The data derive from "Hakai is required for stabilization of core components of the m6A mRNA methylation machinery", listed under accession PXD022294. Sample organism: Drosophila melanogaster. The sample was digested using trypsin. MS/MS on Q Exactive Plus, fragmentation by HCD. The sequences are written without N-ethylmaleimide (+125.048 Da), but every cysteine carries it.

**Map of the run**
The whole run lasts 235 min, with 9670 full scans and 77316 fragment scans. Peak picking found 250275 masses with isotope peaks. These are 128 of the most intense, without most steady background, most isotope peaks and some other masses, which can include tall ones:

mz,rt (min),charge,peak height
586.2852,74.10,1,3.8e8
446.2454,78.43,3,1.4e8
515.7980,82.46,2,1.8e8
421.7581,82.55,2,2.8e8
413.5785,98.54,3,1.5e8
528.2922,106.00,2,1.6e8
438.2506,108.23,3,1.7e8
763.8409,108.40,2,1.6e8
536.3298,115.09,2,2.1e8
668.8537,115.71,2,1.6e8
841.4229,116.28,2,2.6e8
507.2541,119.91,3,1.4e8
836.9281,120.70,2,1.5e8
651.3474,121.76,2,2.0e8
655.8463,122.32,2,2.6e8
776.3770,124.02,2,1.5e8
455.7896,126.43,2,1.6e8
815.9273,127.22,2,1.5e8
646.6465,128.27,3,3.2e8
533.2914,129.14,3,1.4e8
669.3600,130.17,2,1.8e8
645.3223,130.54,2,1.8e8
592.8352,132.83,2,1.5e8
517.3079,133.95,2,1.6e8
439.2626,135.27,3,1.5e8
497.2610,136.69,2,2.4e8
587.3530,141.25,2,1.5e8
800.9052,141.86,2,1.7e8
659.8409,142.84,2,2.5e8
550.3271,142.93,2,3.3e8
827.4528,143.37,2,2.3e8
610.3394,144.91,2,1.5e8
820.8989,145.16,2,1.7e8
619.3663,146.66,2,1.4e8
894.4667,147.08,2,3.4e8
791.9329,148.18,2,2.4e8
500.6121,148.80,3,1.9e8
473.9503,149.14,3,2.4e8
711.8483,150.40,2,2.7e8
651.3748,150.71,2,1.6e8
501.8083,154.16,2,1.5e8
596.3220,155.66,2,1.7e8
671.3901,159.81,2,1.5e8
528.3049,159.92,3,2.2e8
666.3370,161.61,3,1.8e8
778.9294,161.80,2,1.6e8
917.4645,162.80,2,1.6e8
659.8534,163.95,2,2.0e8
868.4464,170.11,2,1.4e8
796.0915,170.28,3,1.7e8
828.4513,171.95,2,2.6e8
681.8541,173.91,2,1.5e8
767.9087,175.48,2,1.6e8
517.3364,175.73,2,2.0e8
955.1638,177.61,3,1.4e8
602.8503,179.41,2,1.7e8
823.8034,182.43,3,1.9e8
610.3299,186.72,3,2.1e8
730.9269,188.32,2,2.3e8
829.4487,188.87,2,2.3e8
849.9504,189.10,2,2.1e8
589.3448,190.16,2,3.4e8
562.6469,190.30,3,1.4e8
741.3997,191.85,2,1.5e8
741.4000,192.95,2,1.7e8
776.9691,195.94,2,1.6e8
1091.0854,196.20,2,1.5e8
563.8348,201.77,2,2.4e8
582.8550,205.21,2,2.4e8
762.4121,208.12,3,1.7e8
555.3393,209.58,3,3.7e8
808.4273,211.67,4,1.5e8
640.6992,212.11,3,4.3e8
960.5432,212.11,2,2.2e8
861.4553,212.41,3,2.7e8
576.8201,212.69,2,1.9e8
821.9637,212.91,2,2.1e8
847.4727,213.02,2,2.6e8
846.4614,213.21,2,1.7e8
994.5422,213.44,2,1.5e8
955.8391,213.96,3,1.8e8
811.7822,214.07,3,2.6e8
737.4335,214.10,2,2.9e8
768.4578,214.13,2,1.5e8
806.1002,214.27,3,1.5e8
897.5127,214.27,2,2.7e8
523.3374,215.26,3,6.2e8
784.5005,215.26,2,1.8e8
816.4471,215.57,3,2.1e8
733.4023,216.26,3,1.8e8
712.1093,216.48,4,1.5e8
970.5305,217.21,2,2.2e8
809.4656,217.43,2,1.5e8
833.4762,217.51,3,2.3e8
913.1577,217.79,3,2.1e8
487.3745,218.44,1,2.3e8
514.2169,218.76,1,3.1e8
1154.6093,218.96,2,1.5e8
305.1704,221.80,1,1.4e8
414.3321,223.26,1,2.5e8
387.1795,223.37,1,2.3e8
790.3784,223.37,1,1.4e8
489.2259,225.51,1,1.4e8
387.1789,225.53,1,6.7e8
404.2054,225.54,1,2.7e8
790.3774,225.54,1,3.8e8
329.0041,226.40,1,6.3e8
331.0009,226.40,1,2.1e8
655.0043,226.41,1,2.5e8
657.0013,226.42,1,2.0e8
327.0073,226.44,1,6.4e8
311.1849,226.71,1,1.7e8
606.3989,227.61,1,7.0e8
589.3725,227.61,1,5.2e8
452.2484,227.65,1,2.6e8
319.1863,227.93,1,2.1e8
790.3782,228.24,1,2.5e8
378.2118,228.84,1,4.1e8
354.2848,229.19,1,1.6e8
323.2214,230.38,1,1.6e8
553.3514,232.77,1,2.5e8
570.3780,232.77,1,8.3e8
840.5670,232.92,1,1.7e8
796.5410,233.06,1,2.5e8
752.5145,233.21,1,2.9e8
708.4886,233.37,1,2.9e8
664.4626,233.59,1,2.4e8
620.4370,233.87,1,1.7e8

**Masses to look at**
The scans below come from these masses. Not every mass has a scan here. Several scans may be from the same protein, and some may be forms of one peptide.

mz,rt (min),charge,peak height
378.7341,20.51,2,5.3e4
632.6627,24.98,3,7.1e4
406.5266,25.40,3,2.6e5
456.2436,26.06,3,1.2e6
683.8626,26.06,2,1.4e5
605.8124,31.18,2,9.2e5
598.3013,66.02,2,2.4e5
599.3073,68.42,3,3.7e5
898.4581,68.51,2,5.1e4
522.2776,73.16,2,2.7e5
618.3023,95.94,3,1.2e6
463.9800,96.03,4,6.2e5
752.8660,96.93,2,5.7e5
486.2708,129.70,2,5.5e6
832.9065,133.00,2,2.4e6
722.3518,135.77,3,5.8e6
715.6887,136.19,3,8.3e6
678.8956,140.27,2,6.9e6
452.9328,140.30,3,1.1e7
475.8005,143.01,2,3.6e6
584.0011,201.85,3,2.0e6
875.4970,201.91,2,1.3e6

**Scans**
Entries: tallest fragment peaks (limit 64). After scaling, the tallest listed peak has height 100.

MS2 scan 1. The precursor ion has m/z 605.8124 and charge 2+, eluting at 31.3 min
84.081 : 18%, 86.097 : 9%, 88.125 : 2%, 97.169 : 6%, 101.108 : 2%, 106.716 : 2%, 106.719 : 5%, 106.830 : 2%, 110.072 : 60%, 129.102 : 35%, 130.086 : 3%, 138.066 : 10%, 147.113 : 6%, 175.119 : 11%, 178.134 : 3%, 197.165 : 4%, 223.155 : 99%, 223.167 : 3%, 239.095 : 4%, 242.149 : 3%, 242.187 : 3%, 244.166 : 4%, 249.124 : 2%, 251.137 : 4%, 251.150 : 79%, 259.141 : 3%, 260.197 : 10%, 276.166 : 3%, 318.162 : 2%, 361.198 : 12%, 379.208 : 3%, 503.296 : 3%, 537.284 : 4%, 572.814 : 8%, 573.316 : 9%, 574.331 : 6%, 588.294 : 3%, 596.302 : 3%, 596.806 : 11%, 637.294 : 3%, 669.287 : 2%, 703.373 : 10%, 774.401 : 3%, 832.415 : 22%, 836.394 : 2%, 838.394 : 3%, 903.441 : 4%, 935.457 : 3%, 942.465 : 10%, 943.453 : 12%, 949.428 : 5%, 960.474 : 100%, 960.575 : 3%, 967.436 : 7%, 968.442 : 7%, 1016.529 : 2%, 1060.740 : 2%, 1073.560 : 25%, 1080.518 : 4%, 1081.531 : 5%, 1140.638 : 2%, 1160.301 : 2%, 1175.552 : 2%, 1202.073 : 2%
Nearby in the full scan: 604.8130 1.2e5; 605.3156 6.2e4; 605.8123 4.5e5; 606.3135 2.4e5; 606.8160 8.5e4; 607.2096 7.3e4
Assignment: HIQEEAQVTR - firm, 99%
Source protein: TIM2 protein (timeout, Q9NAX2)
Fragment annotation: 960.474 = y8 | 223.155 = a2 | 251.150 = b2 | 110.072 = immonium H | 1073.560 = y9 | 832.415 = y7 | 943.453 = y8-NH3 | 361.198 = b3-H2O | 596.806 = prec-H2O^2 | 175.119 = y1 | 703.373 = y6 | 942.465 = y8-H2O | 86.097 = immonium L/I | 574.331 = y5 | 537.284 = y9^2 | 379.208 = b3 | 242.149 = int(IQ) | 935.457 = b8 | 276.166 = y2 | 259.141 = y2-NH3 | 503.296 = y4 | 637.294 = b5 | 836.394 = b7

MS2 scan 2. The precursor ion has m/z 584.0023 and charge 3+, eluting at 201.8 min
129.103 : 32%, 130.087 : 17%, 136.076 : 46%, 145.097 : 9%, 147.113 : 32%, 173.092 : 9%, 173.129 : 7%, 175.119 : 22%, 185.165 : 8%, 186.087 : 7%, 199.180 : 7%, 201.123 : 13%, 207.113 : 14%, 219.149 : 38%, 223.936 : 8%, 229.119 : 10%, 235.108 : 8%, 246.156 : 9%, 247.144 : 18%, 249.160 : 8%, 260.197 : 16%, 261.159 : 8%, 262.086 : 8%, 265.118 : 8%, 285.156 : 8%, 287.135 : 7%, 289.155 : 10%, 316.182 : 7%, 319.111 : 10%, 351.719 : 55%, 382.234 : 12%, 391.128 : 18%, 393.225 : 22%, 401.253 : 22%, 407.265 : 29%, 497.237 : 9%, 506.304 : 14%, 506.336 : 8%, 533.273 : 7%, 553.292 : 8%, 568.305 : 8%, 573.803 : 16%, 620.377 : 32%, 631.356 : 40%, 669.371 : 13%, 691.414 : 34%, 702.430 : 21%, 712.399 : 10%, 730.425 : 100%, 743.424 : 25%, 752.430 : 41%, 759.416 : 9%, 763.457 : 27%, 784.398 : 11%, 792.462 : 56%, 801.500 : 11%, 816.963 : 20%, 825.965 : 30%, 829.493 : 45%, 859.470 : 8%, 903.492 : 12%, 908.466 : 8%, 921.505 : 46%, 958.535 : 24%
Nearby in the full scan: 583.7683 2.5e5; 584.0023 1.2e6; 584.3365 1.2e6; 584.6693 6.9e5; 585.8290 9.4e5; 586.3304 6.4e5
Assignment: VFLRDVVETANVFIK - firm, 99%
Source protein: TIM2 protein (timeout, Q9NAX2)
Fragment annotation: 730.425 = b6 | 792.462 = y7 | 921.505 = y8 | 829.493 = b7 | 752.430 = y13^2 | 631.356 = b5 | 219.149 = a2 | 691.414 = y6 | 129.103 = y1-H2O | 620.377 = y5 | 147.113 = y1 | 825.965 = y14^2 | 407.265 = y3 | 743.424 = y13-H2O^2 | 958.535 = b8 | 702.430 = a6 | 816.963 = y14-H2O^2 | 247.144 = b2 | 130.087 = y1-NH3 | 260.197 = y2 | 201.123 = int(VE-CO) | 903.492 = y8-H2O | 801.500 = a7 | 229.119 = int(VE) | 145.097 = int(TA-CO) | 173.092 = int(TA) | 261.159 = int(FL) | 506.336 = y4 | 285.156 = int(ANV) | 316.182 = b5^2 | 287.135 = int(TAN) | 186.087 = int(AN)

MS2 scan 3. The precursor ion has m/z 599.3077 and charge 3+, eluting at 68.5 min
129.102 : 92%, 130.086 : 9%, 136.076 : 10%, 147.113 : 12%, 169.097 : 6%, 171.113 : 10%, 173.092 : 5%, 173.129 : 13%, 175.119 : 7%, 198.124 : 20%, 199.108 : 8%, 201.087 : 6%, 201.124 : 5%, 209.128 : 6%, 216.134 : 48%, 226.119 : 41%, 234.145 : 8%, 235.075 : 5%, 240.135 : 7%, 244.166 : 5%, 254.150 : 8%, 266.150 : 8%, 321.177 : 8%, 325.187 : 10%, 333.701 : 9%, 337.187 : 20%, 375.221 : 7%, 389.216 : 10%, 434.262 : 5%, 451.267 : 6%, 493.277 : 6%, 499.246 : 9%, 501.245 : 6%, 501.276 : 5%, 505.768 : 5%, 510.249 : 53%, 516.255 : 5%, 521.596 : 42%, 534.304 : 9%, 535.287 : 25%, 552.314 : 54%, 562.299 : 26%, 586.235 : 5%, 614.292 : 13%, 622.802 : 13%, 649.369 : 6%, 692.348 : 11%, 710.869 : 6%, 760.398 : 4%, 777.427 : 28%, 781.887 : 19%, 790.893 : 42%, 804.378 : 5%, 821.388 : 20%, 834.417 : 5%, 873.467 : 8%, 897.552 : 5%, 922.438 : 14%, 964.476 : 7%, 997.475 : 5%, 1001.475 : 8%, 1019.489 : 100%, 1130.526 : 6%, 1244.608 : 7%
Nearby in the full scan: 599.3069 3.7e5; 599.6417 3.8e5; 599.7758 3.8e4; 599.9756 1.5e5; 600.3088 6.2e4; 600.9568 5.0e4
Assignment: SKPPAAPQPTEEELSSK - firm, 99%
Source protein: TIM2 protein (timeout, Q9NAX2)
Fragment annotation: 1019.489 = y9 | 129.102 = y1-H2O | 552.314 = b6 | 510.249 = y9^2 | 216.134 = b2 | 790.893 = y15^2 | 226.119 = int(PQ) | 777.427 = b8 | 562.299 = int(PPAAPQ) | 535.287 = b6-NH3 | 337.187 = int(PPAA) | 821.388 = y7 | 198.124 = b2-H2O | 781.887 = b15^2 | 922.438 = y8 | 173.129 = int(LS-CO) | 614.292 = y11-NH3^2 | 622.802 = y11^2 | 147.113 = y1 | 692.348 = y6 | 389.216 = b8^2 | 325.187 = b7^2 | 534.304 = b6-H2O | 130.086 = y1-NH3 | 321.177 = y3 | 199.108 = b2-NH3 | 266.150 = int(PPA) | 1001.475 = y9-H2O | 234.145 = y2 | 1244.608 = y11 | 240.135 = int(PAA) | 649.369 = b7 | 1130.526 = y10-NH3 | 501.245 = y9-H2O^2 | 169.097 = int(PA) | 586.235 = int(PTEEE) | 434.262 = y4 | 201.124 = int(LS) | 760.398 = b8-NH3

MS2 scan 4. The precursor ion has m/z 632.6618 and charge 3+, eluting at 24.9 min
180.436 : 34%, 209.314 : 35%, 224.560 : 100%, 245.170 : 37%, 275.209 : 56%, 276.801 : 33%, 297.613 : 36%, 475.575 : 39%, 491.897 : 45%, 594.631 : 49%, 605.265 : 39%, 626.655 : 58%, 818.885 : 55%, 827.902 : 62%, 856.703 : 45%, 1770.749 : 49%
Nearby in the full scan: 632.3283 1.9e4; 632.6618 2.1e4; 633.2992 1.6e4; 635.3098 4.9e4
Assignment: none found

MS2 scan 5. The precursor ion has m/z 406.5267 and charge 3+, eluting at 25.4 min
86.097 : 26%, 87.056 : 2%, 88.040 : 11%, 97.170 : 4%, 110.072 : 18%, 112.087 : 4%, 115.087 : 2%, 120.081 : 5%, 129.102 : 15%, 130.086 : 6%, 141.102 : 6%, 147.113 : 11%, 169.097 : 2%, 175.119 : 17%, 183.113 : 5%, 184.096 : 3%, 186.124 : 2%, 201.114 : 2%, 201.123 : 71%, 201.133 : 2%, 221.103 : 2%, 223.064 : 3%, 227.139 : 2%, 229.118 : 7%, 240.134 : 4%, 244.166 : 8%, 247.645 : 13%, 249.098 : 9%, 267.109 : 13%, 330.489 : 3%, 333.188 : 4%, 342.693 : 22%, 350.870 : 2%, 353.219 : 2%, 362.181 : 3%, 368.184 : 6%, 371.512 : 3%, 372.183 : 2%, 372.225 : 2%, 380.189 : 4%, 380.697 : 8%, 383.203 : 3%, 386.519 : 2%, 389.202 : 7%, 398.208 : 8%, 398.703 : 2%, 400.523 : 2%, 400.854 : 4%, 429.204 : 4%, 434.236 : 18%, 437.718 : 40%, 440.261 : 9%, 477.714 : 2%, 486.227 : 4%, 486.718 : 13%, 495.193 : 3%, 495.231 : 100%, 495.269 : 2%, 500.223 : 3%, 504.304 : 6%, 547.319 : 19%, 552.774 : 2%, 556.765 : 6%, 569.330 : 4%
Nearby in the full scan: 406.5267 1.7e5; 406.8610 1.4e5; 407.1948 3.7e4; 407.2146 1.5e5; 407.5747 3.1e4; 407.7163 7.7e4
Assignment: DLDNHEYRR - fair, 70%
Source protein: TIM2 protein (timeout, Q9NAX2), if the peptide is right
Fragment annotation: 495.231 = y7^2 | 201.123 = a2 | 437.718 = y6^2 | 86.097 = immonium L/I | 110.072 = immonium H | 175.119 = y1 | 267.109 = int(HE) | 486.718 = y7-NH3^2 | 247.645 = y3^2 | 88.040 = a1 | 249.098 = int(HE-H2O) | 380.697 = y5^2 | 229.118 = b2 | 368.184 = y8^3 | 112.087 = immonium R-NH3 | 400.854 = prec-NH3^3 | 429.204 = y6-NH3^2 | 486.227 = y7-H2O^2 | 330.489 = y7^3 | 400.523 = prec-H2O^3 | 87.056 = immonium N | 372.183 = y5-NH3^2

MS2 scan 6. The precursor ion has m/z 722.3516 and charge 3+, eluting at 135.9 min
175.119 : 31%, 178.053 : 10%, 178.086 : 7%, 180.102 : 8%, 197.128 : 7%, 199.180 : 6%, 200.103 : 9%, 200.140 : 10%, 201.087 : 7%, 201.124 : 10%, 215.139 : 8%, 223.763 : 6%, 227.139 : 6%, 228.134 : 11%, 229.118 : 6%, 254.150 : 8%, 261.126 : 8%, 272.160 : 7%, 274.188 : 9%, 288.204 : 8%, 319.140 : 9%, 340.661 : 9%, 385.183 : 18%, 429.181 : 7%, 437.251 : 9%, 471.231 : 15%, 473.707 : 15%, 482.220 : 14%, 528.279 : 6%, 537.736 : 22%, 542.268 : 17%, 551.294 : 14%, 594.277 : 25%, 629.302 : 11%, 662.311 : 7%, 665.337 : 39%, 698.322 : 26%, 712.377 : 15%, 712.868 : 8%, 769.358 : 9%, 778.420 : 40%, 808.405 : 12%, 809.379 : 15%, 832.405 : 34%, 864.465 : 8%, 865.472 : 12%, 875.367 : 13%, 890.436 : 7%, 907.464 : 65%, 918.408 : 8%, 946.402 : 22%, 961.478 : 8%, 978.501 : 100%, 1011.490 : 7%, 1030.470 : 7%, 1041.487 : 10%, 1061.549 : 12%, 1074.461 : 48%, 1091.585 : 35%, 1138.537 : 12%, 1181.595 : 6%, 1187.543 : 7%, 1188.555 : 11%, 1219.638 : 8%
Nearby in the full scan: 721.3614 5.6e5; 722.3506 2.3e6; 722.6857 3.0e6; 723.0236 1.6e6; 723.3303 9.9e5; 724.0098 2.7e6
Assignment: unknown

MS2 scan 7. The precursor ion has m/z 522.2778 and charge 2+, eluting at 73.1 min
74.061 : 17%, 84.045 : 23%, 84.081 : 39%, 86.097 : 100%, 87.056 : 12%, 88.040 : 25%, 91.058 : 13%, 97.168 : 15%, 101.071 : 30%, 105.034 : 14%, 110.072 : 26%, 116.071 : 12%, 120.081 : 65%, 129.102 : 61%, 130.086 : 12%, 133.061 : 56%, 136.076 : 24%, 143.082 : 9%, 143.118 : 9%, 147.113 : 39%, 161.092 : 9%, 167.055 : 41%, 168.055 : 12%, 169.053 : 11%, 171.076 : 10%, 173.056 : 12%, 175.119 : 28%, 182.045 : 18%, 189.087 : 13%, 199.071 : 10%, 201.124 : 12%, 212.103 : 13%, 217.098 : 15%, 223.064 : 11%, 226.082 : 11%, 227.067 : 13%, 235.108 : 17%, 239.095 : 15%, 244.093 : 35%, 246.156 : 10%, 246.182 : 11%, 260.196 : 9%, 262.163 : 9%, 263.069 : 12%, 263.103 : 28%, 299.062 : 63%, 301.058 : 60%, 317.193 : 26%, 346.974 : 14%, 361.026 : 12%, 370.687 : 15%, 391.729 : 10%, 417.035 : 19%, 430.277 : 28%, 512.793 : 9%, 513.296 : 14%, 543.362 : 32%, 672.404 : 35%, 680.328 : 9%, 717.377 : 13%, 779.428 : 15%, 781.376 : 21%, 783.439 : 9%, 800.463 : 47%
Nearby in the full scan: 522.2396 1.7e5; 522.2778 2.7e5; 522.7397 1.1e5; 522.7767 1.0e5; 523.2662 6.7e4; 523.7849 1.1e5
Assignment: DQQELLAAR - firm, 99%
Source protein: TIM2 protein (timeout, Q9NAX2)
Fragment annotation: 86.097 = immonium L/I | 800.463 = y7 | 244.093 = b2 | 672.404 = y6 | 543.362 = y5 | 101.071 = immonium Q | 430.277 = y4 | 175.119 = y1 | 317.193 = y3 | 88.040 = a1 | 84.045 = immonium E-H2O | 781.376 = b7-NH3 | 227.067 = b2-NH3 | 226.082 = b2-H2O | 391.729 = y7-H2O^2 | 246.156 = y2 | 783.439 = y7-NH3

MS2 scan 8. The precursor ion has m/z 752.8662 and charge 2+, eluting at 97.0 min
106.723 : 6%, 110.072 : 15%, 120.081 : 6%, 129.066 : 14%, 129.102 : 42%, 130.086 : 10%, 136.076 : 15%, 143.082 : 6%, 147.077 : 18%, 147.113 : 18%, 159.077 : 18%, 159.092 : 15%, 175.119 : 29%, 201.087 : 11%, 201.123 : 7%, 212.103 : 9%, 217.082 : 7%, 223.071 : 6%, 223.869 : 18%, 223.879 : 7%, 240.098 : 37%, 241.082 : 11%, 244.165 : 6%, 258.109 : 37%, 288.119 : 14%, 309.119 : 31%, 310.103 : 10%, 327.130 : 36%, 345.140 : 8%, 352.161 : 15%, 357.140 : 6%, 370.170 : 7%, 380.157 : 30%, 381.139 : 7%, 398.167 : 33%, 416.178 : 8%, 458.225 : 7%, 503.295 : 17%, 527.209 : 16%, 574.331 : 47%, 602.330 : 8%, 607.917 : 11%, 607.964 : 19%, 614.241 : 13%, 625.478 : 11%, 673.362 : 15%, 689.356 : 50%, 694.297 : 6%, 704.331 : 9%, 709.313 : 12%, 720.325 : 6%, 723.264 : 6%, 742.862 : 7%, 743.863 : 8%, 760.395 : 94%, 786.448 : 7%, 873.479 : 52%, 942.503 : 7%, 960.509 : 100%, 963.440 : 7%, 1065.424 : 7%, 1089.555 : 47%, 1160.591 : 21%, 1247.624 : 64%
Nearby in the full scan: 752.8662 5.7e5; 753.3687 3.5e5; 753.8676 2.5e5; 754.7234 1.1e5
Assignment: EQSAESLADASLQR - firm, 99%
Source protein: TIM2 protein (timeout, Q9NAX2)
Fragment annotation: 960.509 = y9 | 760.395 = y7 | 1247.624 = y12 | 873.479 = y8 | 689.356 = y6 | 574.331 = y5 | 1089.555 = y10 | 240.098 = b2-H2O | 258.109 = b2 | 327.130 = b3-H2O | 398.167 = b4-H2O | 175.119 = y1 | 1160.591 = y11 | 159.077 = int(SA) | 503.295 = y4 | 527.209 = b5-H2O | 288.119 = int(SAE) | 614.241 = b6-H2O | 201.087 = int(AE) | 241.082 = b2-NH3 | 345.140 = b3 | 743.863 = prec-H2O^2 | 416.178 = b4 | 201.123 = int(SL) | 942.503 = y9-H2O | 217.082 = int(ES)

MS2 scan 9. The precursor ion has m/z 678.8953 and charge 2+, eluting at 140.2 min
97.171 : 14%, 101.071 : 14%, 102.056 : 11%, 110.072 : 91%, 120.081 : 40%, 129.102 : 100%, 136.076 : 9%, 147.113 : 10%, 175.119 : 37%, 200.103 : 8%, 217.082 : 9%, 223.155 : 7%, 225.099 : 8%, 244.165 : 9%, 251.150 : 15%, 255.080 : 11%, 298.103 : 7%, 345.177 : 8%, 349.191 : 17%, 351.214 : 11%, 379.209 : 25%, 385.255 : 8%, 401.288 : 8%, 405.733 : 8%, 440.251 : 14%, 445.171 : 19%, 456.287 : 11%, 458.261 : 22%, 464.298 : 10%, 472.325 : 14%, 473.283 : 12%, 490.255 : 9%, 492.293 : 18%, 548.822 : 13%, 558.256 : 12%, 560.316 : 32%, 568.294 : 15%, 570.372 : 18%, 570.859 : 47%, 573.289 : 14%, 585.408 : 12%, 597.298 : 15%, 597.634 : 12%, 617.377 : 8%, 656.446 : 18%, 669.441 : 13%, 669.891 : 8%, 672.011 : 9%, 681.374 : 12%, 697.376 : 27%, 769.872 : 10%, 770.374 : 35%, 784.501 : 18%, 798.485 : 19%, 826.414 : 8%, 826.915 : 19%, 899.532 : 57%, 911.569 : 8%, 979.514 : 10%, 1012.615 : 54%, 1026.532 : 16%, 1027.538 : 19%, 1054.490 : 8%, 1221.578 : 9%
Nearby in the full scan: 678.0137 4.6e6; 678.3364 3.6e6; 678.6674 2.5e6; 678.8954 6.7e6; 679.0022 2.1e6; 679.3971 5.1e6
Assignment: SEKLDQAIALLR - firm, 99%
Source protein: TIM2 protein (timeout, Q9NAX2)
Fragment annotation: 899.532 = y8 | 1012.615 = y9 | 570.859 = y10^2 | 175.119 = y1 | 458.261 = b4 | 784.501 = y7 | 656.446 = y6 | 472.325 = y4 | 573.289 = b5 | 440.251 = b4-H2O | 101.071 = immonium Q | 585.408 = y5 | 102.056 = immonium E | 217.082 = b2 | 345.177 = b3 | 401.288 = y3 | 669.891 = prec-H2O^2
Probably co-isolated: GALHLGQCVSELHSVAQR [z=3] - 379.209 = b4 | 473.283 = y4 | 492.293 = b5 | 560.316 = y5 | 697.376 = y6 | 1026.532 = y9

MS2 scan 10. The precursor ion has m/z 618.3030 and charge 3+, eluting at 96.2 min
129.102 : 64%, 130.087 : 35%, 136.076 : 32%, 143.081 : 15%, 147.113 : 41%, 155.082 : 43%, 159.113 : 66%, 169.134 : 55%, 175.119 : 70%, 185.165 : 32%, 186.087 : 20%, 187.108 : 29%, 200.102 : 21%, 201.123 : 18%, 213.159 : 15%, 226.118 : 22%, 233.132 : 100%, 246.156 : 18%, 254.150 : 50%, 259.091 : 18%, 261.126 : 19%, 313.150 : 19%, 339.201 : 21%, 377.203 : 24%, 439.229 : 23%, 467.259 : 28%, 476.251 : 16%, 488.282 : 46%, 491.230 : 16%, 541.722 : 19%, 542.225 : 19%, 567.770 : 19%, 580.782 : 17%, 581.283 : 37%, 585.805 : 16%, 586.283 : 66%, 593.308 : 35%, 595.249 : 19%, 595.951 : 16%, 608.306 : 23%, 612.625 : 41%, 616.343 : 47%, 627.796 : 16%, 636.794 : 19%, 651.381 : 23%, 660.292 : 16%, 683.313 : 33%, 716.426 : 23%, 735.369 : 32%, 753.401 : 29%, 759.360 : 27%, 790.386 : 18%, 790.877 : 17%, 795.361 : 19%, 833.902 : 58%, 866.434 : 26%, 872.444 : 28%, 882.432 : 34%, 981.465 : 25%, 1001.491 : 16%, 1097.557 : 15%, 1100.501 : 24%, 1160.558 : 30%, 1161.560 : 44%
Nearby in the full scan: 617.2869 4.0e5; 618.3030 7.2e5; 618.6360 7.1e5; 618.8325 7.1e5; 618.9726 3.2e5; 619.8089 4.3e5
Assignment: SVSDRDVICHQALER - firm, 99%
Source protein: TIM2 protein (timeout, Q9NAX2)
Fragment annotation: 175.119 = y1 | 159.113 = a2 | 833.902 = y13^2 | 616.343 = y5 | 488.282 = y4 | 612.625 = prec-NH3^3 | 683.313 = b11^2 | 753.401 = y6 | 187.108 = b2 | 872.444 = b8 | 759.360 = b7 | 981.465 = y7 | 1100.501 = b9 | 377.203 = y6^2 | 790.386 = y12^2 | 660.292 = b6 | 491.230 = y7^2

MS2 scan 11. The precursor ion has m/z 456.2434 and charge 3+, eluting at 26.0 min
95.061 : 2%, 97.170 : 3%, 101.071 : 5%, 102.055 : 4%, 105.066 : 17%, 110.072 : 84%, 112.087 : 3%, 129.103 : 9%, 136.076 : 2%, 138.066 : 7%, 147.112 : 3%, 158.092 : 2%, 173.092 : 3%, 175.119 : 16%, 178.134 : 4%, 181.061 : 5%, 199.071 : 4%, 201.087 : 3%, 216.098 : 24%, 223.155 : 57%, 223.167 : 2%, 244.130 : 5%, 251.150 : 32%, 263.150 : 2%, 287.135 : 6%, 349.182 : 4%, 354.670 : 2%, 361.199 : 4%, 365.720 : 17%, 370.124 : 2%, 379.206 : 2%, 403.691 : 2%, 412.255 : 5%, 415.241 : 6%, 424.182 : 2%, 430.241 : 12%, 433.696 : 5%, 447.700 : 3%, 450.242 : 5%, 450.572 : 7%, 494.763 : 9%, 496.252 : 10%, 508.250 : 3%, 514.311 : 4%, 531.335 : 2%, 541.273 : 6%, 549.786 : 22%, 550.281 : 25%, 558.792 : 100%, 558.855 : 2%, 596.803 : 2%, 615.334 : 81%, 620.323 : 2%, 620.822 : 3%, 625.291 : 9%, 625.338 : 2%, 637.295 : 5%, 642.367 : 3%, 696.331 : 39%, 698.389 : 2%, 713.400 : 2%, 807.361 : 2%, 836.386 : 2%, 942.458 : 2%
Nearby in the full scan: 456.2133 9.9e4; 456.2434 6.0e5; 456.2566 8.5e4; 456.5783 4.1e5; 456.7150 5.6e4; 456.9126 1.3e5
Compared with scan 1, the neutral mass is about 156.10 Da heavier. The peaks in common include scan 1's b2, b3, b5, b7 and y1. Moved by the same mass, divided by the ion's charge: that scan's y9^2 to 615.334 (y10^2 here).
Assignment: HIQEEAQVTRR - firm, 99%
Source protein: TIM2 protein (timeout, Q9NAX2)
Fragment annotation: 558.792 = y9^2 | 110.072 = immonium H | 615.334 = y10^2 | 223.155 = a2 | 251.150 = b2 | 550.281 = y9-NH3^2 | 549.786 = y9-H2O^2 | 365.720 = y6^2 | 175.119 = y1 | 430.241 = y7^2 | 494.763 = y8^2 | 450.572 = prec-NH3^3 | 415.241 = y3-NH3 | 637.295 = b5 | 101.071 = immonium Q | 450.242 = prec-H2O^3 | 361.199 = b3-H2O | 514.311 = y4-NH3 | 102.055 = immonium E | 642.367 = y5-NH3 | 508.250 = b4 | 112.087 = immonium R-NH3 | 201.087 = int(EA) | 173.092 = int(EA-CO) | 158.092 = y1-NH3 | 713.400 = y6-NH3 | 596.803 = b10^2 | 531.335 = y4 | 379.206 = b3 | 354.670 = b6^2 | 836.386 = b7

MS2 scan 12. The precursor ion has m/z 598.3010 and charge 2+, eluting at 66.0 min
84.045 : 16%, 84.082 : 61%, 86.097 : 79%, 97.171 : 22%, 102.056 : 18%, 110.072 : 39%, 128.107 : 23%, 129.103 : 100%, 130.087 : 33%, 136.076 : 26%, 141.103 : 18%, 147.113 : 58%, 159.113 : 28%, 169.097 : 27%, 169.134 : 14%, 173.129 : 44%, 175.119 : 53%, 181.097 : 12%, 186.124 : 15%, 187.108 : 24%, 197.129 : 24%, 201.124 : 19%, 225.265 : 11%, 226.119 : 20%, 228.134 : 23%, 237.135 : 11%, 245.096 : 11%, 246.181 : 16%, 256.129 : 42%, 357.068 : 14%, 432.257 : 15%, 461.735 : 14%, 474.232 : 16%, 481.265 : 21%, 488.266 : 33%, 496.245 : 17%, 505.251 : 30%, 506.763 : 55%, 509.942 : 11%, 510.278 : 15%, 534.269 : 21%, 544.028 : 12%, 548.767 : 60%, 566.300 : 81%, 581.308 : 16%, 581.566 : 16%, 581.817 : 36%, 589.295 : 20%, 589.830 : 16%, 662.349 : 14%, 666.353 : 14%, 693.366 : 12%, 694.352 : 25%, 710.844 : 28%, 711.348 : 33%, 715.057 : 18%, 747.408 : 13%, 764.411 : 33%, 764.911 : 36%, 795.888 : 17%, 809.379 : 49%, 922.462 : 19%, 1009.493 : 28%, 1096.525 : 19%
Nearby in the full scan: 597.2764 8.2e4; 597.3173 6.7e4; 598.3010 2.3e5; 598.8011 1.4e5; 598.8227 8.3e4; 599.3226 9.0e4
Assignment: VSSIDFDREK - firm, 99%
Source protein: TIM2 protein (timeout, Q9NAX2)
Fragment annotation: 129.103 = y1-H2O | 86.097 = immonium L/I | 84.082 = immonium K-NH3 | 548.767 = y9^2 | 147.113 = y1 | 809.379 = y6 | 256.129 = b3-H2O | 130.087 = y1-NH3 | 505.251 = y8^2 | 1009.493 = y8 | 159.113 = a2 | 169.097 = b2-H2O | 694.352 = y5 | 187.108 = b2 | 589.295 = prec-H2O^2 | 1096.525 = y9 | 922.462 = y7 | 102.056 = immonium E | 496.245 = y8-H2O^2 | 84.045 = immonium E-H2O | 432.257 = y3 | 461.735 = y7^2

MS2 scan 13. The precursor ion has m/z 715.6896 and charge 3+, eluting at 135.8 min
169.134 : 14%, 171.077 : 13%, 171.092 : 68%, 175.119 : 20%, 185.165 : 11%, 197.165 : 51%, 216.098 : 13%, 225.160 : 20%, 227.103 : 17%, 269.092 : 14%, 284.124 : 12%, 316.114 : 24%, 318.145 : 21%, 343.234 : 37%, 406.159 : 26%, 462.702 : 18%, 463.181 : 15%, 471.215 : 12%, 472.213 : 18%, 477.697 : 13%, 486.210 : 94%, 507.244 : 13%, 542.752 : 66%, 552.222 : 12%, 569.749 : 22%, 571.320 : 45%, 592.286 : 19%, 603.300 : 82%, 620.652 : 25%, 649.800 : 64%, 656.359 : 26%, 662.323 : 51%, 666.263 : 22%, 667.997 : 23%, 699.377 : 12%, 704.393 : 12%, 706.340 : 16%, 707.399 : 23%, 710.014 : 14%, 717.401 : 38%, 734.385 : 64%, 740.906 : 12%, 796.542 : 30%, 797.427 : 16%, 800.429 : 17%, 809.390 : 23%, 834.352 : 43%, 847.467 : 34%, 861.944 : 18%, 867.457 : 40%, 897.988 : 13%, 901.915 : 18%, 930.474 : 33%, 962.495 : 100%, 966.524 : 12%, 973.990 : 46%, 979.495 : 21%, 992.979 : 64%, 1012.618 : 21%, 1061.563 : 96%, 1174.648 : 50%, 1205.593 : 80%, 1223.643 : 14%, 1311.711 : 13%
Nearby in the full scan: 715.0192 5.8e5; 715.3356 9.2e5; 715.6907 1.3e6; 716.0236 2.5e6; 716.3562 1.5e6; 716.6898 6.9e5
Assignment: unidentified

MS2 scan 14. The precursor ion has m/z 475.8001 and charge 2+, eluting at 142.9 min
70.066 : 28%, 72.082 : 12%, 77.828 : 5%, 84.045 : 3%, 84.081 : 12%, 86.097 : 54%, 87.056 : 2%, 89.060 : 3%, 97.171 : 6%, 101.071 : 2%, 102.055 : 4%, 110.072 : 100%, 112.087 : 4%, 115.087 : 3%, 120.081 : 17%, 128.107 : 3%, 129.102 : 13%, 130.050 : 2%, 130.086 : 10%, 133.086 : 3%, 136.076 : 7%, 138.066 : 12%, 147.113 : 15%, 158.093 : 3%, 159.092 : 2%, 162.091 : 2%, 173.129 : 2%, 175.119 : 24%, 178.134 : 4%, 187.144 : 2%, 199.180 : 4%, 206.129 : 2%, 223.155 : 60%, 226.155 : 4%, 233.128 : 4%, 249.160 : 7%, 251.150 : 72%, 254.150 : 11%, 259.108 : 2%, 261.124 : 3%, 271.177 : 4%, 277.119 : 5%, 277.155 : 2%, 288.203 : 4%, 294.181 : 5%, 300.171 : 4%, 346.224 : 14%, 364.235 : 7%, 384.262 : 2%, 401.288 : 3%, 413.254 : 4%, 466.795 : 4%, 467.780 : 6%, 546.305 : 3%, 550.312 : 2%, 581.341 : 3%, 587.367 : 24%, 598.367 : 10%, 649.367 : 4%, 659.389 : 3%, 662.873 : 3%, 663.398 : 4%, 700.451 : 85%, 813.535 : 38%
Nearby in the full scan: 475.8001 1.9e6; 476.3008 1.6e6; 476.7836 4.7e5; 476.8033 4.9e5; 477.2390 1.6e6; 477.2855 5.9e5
Assignment: HLIWILR - firm, 99%
Source protein: TIM2 protein (timeout, Q9NAX2)
Fragment annotation: 110.072 = immonium H | 700.451 = y5 | 251.150 = b2 | 223.155 = a2 | 86.097 = immonium L/I | 813.535 = y6 | 587.367 = y4 | 175.119 = y1 | 346.224 = b3-H2O | 364.235 = b3 | 413.254 = int(LIW) | 288.203 = y2 | 300.171 = int(IW) | 466.795 = prec-H2O^2 | 112.087 = immonium R-NH3 | 271.177 = y2-NH3 | 663.398 = b5 | 401.288 = y3 | 158.093 = y1-NH3 | 384.262 = y3-NH3 | 550.312 = b4 | 159.092 = immonium W

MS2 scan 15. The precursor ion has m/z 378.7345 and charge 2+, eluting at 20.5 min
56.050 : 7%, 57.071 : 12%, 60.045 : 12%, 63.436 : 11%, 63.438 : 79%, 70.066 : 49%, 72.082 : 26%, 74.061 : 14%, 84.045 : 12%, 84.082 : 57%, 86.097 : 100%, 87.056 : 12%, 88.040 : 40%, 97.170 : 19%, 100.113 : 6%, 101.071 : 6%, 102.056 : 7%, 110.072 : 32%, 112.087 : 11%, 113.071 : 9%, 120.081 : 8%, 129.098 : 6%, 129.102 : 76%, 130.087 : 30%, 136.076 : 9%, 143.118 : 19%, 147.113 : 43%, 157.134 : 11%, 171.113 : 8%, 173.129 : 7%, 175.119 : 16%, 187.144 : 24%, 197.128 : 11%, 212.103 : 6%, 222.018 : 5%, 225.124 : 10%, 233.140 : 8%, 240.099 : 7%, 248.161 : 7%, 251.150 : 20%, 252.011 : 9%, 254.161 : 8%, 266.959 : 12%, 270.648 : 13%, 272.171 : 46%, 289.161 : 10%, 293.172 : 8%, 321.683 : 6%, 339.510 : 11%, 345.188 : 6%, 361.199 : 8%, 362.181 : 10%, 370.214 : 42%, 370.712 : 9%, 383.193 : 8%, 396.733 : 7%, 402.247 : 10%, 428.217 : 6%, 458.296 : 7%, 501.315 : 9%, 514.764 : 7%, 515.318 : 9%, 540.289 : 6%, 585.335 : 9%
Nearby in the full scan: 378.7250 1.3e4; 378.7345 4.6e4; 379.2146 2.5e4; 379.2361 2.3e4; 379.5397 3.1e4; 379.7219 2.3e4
Assignment: unassigned

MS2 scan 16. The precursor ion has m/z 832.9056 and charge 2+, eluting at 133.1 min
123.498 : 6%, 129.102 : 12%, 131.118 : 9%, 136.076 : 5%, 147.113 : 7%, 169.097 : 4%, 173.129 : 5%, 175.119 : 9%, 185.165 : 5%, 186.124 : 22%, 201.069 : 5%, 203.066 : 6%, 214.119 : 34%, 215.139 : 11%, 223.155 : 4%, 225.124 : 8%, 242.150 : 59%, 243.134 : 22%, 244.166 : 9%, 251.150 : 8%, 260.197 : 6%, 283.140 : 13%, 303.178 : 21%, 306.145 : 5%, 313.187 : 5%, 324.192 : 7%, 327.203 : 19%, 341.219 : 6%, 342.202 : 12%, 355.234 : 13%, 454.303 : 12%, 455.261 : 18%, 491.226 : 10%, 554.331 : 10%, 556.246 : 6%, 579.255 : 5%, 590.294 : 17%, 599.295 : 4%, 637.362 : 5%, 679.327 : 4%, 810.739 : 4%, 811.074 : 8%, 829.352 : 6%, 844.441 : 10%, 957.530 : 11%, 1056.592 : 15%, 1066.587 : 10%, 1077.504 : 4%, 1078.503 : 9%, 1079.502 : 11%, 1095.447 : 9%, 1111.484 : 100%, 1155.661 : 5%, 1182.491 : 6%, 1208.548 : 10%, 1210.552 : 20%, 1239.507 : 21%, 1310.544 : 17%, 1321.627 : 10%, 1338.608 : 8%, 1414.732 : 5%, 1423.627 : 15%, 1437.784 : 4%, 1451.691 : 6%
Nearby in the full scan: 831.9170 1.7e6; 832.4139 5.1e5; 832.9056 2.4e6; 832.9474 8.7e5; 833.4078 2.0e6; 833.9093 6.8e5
Assignment: NVLQVPANPEAECR - good, 90%
Source protein: TIM2 protein (timeout, Q9NAX2)
Fragment annotation: 1111.484 = y9 | 214.119 = b2 | 186.124 = a2 | 1210.552 = y10 | 327.203 = b3 | 455.261 = b4 | 283.140 = int(PAN) | 554.331 = b5 | 175.119 = y1 | 1338.608 = y11 | 829.352 = y6 | 341.219 = int(VLQ) | 1451.691 = y12 | 556.246 = y9^2

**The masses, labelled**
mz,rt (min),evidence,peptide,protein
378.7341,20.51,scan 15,unknown,-
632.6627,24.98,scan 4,unknown,-
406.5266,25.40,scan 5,DLDNHEYRR (uncertain),"timeout, if the peptide is right"
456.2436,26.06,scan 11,HIQEEAQVTRR,timeout
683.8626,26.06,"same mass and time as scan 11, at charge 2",HIQEEAQVTRR,timeout
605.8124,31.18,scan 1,HIQEEAQVTR,timeout
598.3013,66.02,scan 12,VSSIDFDREK,timeout
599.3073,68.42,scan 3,SKPPAAPQPTEEELSSK,timeout
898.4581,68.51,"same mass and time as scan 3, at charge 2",SKPPAAPQPTEEELSSK,timeout
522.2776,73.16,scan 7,DQQELLAAR,timeout
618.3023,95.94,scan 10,SVSDRDVICHQALER,timeout
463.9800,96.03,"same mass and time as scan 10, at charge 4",SVSDRDVICHQALER,timeout
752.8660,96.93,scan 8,EQSAESLADASLQR,timeout
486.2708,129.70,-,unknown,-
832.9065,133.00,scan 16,NVLQVPANPEAECR,timeout
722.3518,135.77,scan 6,unknown,-
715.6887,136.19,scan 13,unknown,-
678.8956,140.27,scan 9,SEKLDQAIALLR,timeout
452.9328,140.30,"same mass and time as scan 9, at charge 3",SEKLDQAIALLR,timeout
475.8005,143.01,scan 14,HLIWILR,timeout
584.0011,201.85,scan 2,VFLRDVVETANVFIK,timeout
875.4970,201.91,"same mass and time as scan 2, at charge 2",VFLRDVVETANVFIK,timeout

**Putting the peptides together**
- Scans 1, 2, 3, 7, 8, 9, 10, 11, 12, 14 and 16: 11 peptides of TIM2 protein (timeout, Q9NAX2). These scans cover residues 35-41, 164-177, 227-240, 248-256, 286-310, 319-329, 495-509, 541-557 and 609-620 of its 1384 residues. Scan 5 may belong here too.